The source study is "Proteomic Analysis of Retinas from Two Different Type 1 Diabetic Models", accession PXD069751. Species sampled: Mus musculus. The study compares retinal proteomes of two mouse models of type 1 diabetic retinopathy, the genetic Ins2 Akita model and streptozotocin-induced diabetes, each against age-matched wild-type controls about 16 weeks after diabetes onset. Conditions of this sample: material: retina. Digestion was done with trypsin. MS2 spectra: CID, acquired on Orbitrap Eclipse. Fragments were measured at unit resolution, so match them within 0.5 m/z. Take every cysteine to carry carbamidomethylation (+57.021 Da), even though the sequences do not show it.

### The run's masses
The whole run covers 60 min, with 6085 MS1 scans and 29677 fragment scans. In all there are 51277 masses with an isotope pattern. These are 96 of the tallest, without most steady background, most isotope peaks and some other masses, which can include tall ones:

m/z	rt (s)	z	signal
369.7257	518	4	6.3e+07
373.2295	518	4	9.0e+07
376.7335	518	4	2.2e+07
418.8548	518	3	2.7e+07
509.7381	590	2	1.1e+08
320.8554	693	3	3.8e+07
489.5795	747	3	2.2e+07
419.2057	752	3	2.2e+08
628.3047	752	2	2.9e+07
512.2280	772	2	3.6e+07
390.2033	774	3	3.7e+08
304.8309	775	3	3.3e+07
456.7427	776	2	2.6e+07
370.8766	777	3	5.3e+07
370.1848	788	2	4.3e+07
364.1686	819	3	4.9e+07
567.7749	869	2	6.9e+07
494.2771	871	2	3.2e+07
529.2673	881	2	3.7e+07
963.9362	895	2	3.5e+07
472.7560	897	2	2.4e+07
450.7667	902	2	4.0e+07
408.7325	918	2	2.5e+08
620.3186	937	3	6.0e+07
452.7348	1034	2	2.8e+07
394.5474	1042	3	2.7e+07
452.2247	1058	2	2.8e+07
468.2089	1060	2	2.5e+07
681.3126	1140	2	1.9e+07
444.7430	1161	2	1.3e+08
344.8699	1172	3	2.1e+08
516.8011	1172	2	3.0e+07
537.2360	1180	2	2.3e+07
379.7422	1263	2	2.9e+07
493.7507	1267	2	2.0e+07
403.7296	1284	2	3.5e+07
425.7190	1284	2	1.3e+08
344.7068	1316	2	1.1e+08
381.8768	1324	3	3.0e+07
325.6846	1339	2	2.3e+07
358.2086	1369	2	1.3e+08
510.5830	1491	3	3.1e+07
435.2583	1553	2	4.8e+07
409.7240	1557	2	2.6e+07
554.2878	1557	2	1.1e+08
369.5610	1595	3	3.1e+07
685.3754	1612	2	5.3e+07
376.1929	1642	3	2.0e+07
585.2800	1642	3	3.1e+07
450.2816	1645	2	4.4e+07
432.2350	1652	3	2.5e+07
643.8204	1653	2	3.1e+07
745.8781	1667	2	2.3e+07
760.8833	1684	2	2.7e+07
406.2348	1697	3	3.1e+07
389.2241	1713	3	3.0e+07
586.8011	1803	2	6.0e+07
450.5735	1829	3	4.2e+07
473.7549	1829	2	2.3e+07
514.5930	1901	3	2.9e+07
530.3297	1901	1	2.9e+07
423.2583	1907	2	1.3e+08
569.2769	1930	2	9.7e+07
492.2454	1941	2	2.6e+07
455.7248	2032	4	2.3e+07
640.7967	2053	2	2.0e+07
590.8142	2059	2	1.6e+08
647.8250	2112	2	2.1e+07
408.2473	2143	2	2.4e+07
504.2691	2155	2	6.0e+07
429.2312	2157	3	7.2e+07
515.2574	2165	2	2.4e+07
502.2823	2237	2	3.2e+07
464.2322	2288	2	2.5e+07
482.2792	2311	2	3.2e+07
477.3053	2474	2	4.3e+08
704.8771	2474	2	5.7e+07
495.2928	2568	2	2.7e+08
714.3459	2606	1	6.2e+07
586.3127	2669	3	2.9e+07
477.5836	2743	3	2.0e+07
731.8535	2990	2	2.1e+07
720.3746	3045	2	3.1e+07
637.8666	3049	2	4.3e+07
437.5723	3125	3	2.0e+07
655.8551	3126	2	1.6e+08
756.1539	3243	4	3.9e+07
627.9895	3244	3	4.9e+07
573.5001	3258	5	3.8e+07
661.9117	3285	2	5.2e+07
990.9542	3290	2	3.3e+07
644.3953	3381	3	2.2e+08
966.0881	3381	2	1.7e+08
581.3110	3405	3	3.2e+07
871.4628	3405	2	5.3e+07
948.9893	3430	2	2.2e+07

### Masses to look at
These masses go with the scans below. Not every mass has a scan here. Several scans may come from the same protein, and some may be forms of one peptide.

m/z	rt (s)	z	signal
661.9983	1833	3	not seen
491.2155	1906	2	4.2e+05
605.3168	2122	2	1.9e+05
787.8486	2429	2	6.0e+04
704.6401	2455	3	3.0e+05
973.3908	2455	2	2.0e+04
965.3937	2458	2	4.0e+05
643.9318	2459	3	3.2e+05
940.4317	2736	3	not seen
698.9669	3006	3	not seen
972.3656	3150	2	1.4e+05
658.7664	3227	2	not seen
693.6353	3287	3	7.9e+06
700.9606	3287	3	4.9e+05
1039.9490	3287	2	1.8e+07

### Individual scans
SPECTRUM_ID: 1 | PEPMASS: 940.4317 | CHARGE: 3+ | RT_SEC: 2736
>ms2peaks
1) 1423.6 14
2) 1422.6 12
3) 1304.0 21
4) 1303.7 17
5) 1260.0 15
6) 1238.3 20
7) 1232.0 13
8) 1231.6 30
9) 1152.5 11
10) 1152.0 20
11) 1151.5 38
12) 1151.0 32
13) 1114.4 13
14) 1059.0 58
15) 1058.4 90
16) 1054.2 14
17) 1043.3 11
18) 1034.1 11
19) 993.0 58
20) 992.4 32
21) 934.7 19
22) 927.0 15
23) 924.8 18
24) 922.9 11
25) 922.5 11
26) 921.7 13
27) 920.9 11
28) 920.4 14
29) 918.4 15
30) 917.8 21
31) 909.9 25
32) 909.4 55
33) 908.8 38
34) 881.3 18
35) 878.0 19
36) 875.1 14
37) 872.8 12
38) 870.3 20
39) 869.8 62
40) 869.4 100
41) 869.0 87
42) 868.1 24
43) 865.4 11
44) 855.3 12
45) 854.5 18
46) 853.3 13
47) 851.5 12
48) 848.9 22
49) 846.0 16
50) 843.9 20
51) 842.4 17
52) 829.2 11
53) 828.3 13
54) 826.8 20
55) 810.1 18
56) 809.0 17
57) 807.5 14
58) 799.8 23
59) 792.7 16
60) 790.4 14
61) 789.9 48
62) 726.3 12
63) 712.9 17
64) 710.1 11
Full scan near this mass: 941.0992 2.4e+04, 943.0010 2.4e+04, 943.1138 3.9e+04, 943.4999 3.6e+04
Top hit: VDSGCWMLYERPNYQGHQYFLR (prob. 0.90)
From: Gamma-crystallin C (Crygc, Q61597) (or a close relative)
Peak annotations:
m/z 869.4: y20^3
m/z 1058.4: y16^2
m/z 993.0: y15^2
m/z 789.9: y12^2
m/z 1151.5: y17^2
m/z 934.7: p-H2O^3
m/z 854.5: y13^2
m/z 920.4: y7
m/z 1422.6: y11
m/z 726.3: y5

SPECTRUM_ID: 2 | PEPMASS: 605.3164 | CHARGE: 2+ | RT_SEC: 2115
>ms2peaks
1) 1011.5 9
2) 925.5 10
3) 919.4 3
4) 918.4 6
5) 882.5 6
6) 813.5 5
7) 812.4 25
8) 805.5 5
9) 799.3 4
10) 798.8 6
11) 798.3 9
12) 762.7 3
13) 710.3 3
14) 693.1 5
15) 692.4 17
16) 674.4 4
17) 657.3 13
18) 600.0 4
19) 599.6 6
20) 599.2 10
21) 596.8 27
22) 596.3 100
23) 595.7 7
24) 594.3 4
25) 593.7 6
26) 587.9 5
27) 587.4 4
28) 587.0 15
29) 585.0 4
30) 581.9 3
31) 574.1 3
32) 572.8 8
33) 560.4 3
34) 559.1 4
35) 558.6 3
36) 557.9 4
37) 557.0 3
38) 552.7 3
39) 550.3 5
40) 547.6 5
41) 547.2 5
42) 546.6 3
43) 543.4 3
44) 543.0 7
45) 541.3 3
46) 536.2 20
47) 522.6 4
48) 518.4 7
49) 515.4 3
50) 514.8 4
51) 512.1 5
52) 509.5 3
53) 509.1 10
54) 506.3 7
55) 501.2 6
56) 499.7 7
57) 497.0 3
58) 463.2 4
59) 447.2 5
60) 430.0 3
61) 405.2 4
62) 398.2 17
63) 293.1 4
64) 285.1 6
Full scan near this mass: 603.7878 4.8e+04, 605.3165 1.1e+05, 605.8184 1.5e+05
Top hit: QYLLRPQEY (prob. 0.99)
From: Gamma-crystallin C (Crygc, Q61597)
Peak annotations:
m/z 596.3: p-H2O^2
m/z 536.2: y4
m/z 692.4: y5
m/z 657.3: b5-NH3
m/z 1011.5: b8-NH3
m/z 882.5: b7-NH3
m/z 918.4: y7
m/z 501.2: b4-NH3
m/z 805.5: y6
m/z 405.2: b3
m/z 293.1: y2-H2O
m/z 919.4: y7 isotope

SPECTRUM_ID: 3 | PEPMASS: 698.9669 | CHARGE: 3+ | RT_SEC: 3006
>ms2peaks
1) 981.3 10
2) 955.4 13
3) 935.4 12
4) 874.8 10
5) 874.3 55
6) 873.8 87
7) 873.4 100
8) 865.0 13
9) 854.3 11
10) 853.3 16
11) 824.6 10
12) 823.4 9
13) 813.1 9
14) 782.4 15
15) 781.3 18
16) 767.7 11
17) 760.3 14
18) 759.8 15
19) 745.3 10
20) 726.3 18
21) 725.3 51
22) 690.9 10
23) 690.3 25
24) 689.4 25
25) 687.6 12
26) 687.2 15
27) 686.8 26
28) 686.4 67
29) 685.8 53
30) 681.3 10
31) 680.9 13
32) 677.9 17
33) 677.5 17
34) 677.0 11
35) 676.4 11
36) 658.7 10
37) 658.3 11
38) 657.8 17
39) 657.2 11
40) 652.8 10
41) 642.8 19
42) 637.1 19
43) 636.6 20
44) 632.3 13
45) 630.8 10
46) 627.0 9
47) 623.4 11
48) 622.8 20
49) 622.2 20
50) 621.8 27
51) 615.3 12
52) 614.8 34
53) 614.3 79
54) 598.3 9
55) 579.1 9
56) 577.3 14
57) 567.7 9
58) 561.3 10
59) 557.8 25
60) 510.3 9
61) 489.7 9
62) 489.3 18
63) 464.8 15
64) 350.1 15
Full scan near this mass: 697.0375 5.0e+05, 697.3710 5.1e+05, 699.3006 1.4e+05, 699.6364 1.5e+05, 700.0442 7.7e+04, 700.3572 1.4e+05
Top hit: GEYPDYQQWM(ox)GFSDSIR (prob. 0.99)
From: Gamma-crystallin C (Crygc, Q61597) (or a close relative)
Peak annotations:
m/z 873.4: y14^2
m/z 685.8: y11^2
m/z 725.3: b6
m/z 621.8: y10^2
m/z 557.8: y9^2
m/z 726.3: b6 isotope
m/z 781.3: y7
m/z 657.8: b10^2
m/z 853.3: b7
m/z 759.8: b12^2
m/z 464.8: y8^2
m/z 350.1: b3
m/z 577.3: y5
m/z 854.3: b7 isotope
m/z 981.3: b8

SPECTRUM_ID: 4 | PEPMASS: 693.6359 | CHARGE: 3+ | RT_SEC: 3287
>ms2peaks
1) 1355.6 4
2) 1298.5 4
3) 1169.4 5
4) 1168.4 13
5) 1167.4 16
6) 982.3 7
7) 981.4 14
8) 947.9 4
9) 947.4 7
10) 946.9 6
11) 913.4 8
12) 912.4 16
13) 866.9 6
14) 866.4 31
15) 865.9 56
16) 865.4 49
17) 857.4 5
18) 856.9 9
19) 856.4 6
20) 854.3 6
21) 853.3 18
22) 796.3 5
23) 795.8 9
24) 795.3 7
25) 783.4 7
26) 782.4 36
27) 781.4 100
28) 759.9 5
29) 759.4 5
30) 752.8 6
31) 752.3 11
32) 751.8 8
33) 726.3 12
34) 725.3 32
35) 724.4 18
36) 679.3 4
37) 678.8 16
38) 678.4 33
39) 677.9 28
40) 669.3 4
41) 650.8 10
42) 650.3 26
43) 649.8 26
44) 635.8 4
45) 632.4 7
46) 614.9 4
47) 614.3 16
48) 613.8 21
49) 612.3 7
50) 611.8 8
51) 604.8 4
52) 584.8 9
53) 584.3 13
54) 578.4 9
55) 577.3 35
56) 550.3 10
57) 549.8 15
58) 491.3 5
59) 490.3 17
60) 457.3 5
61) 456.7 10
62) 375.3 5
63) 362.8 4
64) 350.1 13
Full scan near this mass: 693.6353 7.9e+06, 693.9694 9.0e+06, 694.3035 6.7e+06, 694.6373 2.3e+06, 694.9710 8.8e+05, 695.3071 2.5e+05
Relative to scan 3, this peptide measures about 15.99 Da lighter. Shared peaks include scan 3's b3, b6, b7, b8, y5 and y7. Shifted by that mass, divided by the ion's charge: scan 3's b10^2 to 649.8, b12^2 to 751.8, y8^2 to 456.7, y9^2 to 549.8, y10^2 to 613.8.
Top hit: GEYPDYQQWMGFSDSIR (prob. 0.99)
From: Gamma-crystallin C (Crygc, Q61597) (or a close relative)
Peak annotations:
m/z 781.4: y7
m/z 865.9: y14^2
m/z 782.4: y7 isotope
m/z 577.3: y5
m/z 725.3: b6
m/z 677.9: y11^2
m/z 649.8: b10^2
m/z 613.8: y10^2
m/z 853.3: b7
m/z 724.4: y6
m/z 490.3: y4
m/z 912.4: y8
m/z 1167.4: b9
m/z 549.8: y9^2
m/z 981.4: b8
m/z 584.3: b9^2
m/z 1168.4: b9 isotope
m/z 350.1: b3
m/z 726.3: b6 isotope
m/z 456.7: y8^2
m/z 795.8: b13^2
m/z 578.4: y5 isotope
m/z 913.4: y8 isotope
m/z 751.8: b12^2
m/z 947.4: y15^2
m/z 982.3: b8 isotope
m/z 856.4: y14-H2O^2
m/z 854.3: b7 isotope
m/z 759.4: y12^2
m/z 375.3: y3
m/z 604.8: y10-H2O^2
m/z 1355.6: b11
m/z 362.8: y6^2
m/z 1298.5: b10

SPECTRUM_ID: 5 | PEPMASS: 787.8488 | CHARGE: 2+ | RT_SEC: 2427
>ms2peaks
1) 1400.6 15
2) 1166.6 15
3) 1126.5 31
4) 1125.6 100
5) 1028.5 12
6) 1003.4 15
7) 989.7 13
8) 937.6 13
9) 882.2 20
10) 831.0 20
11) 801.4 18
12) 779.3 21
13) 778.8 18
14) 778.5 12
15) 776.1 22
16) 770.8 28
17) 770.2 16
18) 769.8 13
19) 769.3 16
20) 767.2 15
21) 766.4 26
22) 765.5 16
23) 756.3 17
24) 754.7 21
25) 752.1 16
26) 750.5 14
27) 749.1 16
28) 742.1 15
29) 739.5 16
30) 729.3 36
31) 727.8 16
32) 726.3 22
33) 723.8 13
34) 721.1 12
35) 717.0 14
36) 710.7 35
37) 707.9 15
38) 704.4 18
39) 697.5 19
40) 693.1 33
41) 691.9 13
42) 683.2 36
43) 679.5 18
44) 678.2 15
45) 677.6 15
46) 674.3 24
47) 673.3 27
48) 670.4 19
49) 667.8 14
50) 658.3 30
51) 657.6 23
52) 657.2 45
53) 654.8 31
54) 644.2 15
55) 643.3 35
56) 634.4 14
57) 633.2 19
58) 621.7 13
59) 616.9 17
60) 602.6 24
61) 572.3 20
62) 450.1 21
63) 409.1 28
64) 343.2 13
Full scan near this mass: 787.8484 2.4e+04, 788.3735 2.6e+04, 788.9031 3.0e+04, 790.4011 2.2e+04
Top hit: SSDCPNLQTYFSR (prob. 0.99)
From: Gamma-crystallin C (Crygc, Q61597) (or a close relative)
Peak annotations:
m/z 1125.6: y9
m/z 643.3: y10^2
m/z 1126.5: y9 isotope
m/z 409.1: y3
m/z 673.3: y5
m/z 450.1: b4
m/z 572.3: y4
m/z 633.2: a6
m/z 778.8: p-H2O^2
m/z 801.4: y6
m/z 756.3: b7-H2O
m/z 1003.4: b9
m/z 1400.6: y11 or b12
m/z 1166.6: b10
m/z 1028.5: y8

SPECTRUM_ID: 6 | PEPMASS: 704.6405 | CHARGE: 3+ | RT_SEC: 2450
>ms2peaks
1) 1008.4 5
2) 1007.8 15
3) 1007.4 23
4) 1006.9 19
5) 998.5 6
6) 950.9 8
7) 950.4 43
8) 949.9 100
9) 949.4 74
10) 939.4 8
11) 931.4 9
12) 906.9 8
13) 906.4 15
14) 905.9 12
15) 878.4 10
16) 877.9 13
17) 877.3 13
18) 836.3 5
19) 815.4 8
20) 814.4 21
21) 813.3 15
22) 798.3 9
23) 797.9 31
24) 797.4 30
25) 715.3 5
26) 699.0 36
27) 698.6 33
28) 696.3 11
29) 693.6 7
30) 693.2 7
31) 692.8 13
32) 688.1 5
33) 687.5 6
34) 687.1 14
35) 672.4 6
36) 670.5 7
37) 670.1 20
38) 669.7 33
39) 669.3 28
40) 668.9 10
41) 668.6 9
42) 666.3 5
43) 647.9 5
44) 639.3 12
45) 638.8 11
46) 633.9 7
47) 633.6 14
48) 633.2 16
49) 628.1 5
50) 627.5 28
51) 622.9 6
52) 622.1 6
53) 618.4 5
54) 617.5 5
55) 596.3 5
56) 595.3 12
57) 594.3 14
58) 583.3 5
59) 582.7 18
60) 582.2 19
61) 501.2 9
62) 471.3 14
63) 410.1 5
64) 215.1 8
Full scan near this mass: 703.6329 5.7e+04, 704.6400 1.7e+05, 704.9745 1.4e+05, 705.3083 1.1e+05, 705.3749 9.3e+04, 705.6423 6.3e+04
Compared with scan 1, the neutral mass is about 707.37 Da lighter. Moved by the same mass, divided by the ion's charge: that scan's y11 to 715.3 (y6 here), y15^2 to 638.8 (y10^2 here), y17^2 to 797.9 (y12^2 here), y20^3 to 633.6 (y15^3 here).
Top hit: VDSGCWMLYERPNYQGH (prob. 0.99)
From: Gamma-crystallin C (Crygc, Q61597) (or a close relative)
Peak annotations:
m/z 949.9: y15^2
m/z 797.9: y12^2
m/z 1007.4: y16^2
m/z 582.2: y9^2
m/z 906.4: y14^2
m/z 633.6: y15^3
m/z 877.3: y13^2 or b14-H2O^2
m/z 638.8: y10^2
m/z 501.2: b5-H2O or y8^2
m/z 931.4: b8-H2O
m/z 215.1: b2
m/z 836.3: b7
m/z 715.3: y6

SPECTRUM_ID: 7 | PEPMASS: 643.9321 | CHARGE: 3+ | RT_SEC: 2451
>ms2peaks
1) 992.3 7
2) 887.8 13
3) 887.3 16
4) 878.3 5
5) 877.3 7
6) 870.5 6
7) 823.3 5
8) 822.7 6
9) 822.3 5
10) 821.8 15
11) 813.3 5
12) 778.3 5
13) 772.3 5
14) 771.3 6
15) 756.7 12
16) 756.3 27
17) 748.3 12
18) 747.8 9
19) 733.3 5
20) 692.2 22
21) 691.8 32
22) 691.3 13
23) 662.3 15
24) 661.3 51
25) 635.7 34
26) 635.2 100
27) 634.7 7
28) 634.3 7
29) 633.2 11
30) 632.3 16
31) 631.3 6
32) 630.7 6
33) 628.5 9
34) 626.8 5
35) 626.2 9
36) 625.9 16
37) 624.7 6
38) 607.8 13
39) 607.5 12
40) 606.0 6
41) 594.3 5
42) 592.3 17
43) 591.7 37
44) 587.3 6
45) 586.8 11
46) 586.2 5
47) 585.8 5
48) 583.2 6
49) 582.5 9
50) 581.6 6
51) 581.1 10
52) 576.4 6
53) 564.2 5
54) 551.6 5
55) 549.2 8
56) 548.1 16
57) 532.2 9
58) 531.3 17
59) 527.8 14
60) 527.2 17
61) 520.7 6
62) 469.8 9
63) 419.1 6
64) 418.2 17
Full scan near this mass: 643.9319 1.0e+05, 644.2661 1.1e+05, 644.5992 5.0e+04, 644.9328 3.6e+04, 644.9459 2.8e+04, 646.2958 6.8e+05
Top hit: GVMMELSEDCSCIQDR (prob. 0.99)
From: Gamma-crystallin C (Crygc, Q61597)
Peak annotations:
m/z 635.2: y10^2
m/z 661.3: b6
m/z 591.7: y9^2
m/z 691.8: y11^2
m/z 756.3: y12^2
m/z 531.3: y4
m/z 527.2: y8^2
m/z 418.2: y3
m/z 548.1: b5
m/z 887.3: y14^2
m/z 821.8: y13^2
m/z 662.3: b6 isotope
m/z 691.3: y5
m/z 748.3: b7
m/z 469.8: y7^2
m/z 626.2: y10-H2O^2
m/z 549.2: b5 isotope
m/z 877.3: b8
m/z 992.3: b9
m/z 778.3: y6

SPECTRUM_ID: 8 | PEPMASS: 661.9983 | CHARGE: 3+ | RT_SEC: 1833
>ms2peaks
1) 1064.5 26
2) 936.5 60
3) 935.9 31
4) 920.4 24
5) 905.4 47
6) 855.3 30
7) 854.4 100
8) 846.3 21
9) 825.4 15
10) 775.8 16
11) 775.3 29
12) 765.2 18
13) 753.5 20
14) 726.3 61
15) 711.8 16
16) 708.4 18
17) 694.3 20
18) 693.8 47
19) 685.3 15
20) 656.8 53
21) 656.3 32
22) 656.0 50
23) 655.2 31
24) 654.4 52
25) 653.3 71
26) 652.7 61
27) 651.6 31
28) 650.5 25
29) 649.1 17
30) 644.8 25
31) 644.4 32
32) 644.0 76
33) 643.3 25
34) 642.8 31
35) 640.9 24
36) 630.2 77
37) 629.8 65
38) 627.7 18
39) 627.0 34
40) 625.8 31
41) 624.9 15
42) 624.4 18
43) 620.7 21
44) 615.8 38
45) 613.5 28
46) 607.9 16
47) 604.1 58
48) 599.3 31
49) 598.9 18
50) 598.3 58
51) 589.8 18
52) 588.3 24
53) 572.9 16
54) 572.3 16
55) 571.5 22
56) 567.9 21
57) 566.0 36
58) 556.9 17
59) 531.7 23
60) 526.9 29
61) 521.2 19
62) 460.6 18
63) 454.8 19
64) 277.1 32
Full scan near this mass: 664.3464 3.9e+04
Against scan 1, this peptide measures about 835.30 Da lighter. Recurring here: that scan's y5, y7 and y13^2.
Top hit: LYERPNYQGHQYFLR (prob. 0.99)
From: Gamma-crystallin C (Crygc, Q61597) (or a close relative)
Peak annotations:
m/z 854.4: y13^2
m/z 630.2: b10^2
m/z 726.3: y5
m/z 598.3: y4
m/z 604.1: b14^3
m/z 656.0: p-H2O^3
m/z 693.8: b11^2
m/z 905.4: b14^2
m/z 277.1: b2
m/z 935.9: y14^2
m/z 775.3: b12^2
m/z 1064.5: b8
m/z 920.4: y7
m/z 624.4: y14^3
m/z 708.4: y5-H2O
m/z 711.8: y11^2

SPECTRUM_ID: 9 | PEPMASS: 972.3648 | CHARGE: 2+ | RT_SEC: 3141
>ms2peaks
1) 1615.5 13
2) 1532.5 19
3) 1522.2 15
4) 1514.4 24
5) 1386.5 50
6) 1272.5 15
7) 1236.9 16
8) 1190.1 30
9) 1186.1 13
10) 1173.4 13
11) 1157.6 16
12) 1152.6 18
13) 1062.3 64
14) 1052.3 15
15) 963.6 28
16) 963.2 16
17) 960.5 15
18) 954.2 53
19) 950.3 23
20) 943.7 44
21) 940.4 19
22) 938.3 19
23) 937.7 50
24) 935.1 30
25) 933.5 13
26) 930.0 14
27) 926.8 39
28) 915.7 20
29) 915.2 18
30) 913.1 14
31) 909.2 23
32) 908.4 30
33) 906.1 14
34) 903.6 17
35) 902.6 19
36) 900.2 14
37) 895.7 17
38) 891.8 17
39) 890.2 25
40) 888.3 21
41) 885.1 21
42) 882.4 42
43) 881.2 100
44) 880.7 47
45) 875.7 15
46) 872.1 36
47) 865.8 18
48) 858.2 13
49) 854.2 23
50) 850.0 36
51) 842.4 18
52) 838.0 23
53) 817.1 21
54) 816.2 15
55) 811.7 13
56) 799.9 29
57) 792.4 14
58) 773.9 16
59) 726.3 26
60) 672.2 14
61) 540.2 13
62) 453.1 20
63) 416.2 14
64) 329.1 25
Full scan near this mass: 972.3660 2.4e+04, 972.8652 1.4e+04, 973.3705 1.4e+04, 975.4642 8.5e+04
Top hit: CYECSSDCPNLQTYF (prob. 0.98)
From: Gamma-crystallin C (Crygc, Q61597) (or a close relative)
Peak annotations:
m/z 1062.3: b8
m/z 1386.5: b11
m/z 882.4: y7
m/z 963.6: p-H2O^2
m/z 329.1: y2
m/z 1514.4: b12
m/z 453.1: b3
m/z 1157.6: y9
m/z 672.2: a5
m/z 1615.5: b13
m/z 540.2: y4-H2O

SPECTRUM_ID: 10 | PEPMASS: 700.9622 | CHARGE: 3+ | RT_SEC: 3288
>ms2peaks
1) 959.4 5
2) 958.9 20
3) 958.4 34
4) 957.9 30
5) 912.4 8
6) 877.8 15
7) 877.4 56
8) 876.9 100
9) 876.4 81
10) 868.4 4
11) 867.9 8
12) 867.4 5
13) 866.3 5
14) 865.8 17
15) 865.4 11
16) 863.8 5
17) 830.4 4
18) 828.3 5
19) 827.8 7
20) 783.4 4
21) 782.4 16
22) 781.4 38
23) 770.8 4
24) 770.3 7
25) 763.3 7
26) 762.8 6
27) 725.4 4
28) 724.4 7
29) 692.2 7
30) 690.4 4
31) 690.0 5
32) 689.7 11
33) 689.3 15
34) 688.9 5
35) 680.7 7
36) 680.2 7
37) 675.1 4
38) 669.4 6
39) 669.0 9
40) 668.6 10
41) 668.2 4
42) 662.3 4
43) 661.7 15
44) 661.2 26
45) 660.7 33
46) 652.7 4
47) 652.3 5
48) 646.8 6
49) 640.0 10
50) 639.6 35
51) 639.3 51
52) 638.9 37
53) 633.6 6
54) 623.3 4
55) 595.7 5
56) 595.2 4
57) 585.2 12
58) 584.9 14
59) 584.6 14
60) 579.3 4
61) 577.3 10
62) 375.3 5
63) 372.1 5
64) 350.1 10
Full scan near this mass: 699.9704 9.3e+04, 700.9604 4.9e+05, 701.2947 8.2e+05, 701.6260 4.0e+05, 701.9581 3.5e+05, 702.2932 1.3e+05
Top hit: no reliable match

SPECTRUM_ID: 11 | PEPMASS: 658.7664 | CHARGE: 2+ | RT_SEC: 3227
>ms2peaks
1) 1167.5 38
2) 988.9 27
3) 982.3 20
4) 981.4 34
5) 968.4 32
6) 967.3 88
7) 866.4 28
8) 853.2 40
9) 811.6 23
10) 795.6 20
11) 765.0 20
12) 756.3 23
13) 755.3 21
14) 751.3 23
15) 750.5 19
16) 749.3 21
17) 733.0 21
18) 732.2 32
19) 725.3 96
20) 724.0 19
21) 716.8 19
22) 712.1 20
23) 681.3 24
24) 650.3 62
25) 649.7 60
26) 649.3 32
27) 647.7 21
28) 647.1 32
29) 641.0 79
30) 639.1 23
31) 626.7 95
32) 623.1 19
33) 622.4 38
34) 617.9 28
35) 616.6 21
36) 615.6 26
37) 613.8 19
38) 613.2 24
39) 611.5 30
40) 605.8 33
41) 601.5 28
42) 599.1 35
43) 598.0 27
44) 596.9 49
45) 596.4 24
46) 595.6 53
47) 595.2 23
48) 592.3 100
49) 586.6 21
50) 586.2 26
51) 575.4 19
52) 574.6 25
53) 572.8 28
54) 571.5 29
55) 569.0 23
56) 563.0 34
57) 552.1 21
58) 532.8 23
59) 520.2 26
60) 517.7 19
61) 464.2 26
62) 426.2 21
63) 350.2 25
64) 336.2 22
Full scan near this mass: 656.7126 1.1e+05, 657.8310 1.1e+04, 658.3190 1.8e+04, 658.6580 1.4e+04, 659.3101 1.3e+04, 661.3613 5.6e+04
Against scan 4, the neutral mass is about 762.37 Da lighter. Recurring here: scan 4's b3, b6, b7, b8 and b9.
Top hit: GEYPDYQQWM (prob. 0.99)
From: Gamma-crystallin C (Crygc, Q61597) (or a close relative)
Peak annotations:
m/z 592.3: y4
m/z 725.3: b6
m/z 967.3: y7
m/z 649.7: p-H2O^2
m/z 853.2: b7
m/z 1167.5: b9
m/z 981.4: b8
m/z 968.4: y7 isotope
m/z 464.2: y3
m/z 350.2: b3
m/z 336.2: y2
m/z 755.3: y5
m/z 982.3: b8 isotope

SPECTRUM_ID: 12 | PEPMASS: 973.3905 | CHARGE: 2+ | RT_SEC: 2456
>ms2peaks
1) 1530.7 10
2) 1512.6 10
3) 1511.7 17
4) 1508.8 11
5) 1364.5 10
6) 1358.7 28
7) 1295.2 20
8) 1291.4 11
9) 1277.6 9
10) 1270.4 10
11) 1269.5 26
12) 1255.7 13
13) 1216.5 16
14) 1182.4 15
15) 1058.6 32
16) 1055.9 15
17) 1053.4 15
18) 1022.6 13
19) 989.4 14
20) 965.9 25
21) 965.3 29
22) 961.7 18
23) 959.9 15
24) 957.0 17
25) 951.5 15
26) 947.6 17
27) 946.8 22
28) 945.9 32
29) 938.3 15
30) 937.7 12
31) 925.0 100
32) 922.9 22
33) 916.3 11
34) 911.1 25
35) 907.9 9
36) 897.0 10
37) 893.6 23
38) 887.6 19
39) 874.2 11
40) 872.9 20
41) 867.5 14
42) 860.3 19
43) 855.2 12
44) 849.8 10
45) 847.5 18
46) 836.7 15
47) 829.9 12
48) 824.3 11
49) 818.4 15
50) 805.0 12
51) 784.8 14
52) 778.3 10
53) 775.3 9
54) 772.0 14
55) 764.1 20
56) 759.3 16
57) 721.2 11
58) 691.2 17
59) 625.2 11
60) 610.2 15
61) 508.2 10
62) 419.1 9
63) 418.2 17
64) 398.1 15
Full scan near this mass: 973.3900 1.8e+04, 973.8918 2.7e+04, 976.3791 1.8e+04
Compared with scan 7, this peptide measures about 15.99 Da heavier. The peaks in common include that scan's y3, y5 and y6. Shifted by that mass, divided by the ion's charge: that scan's y13^2 to 829.9.
Top hit: GVMM(ox)ELSEDCSCIQDR (prob. 0.85); GVM(ox)MELSEDCSCIQDR (prob. 0.10)
From: Gamma-crystallin C (Crygc, Q61597)
Peak annotations (best match):
m/z 1269.5: y10
m/z 418.2: y3
m/z 691.2: y5
m/z 1511.7: y12
m/z 938.3: y7
m/z 1182.4: y9
m/z 1053.4: y8
m/z 829.9: y13^2
m/z 778.3: y6
m/z 1512.6: y12 isotope
m/z 1270.4: y10 isotope

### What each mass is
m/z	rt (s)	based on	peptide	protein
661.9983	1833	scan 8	LYERPNYQGHQYFLR	Crygc (or a close relative)
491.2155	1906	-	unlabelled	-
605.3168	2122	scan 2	QYLLRPQEY	Crygc
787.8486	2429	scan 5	SSDCPNLQTYFSR	Crygc (or a close relative)
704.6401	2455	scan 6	VDSGCWMLYERPNYQGH	Crygc (or a close relative)
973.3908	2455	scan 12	GVMM(ox)ELSEDCSCIQDR (site uncertain)	Crygc
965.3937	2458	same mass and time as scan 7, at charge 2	GVMMELSEDCSCIQDR	Crygc
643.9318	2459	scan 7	GVMMELSEDCSCIQDR	Crygc
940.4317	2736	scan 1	VDSGCWMLYERPNYQGHQYFLR	Crygc (or a close relative)
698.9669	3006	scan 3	GEYPDYQQWM(ox)GFSDSIR	Crygc (or a close relative)
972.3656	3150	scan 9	CYECSSDCPNLQTYF	Crygc (or a close relative)
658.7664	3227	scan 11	GEYPDYQQWM	Crygc (or a close relative)
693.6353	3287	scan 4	GEYPDYQQWMGFSDSIR	Crygc (or a close relative)
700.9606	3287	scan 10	unlabelled	-
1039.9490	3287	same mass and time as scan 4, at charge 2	GEYPDYQQWMGFSDSIR	Crygc (or a close relative)

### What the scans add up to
- Scans 1, 2, 3, 4, 5, 6, 7, 8, 9, 11 and 12: 9 peptides of Gamma-crystallin C (Crygc, Q61597). These scans cover residues 16-32, 38-59, 61-77, 100-115 and 143-151 of its 174 residues. 7 of the peptides could also come from a close relative.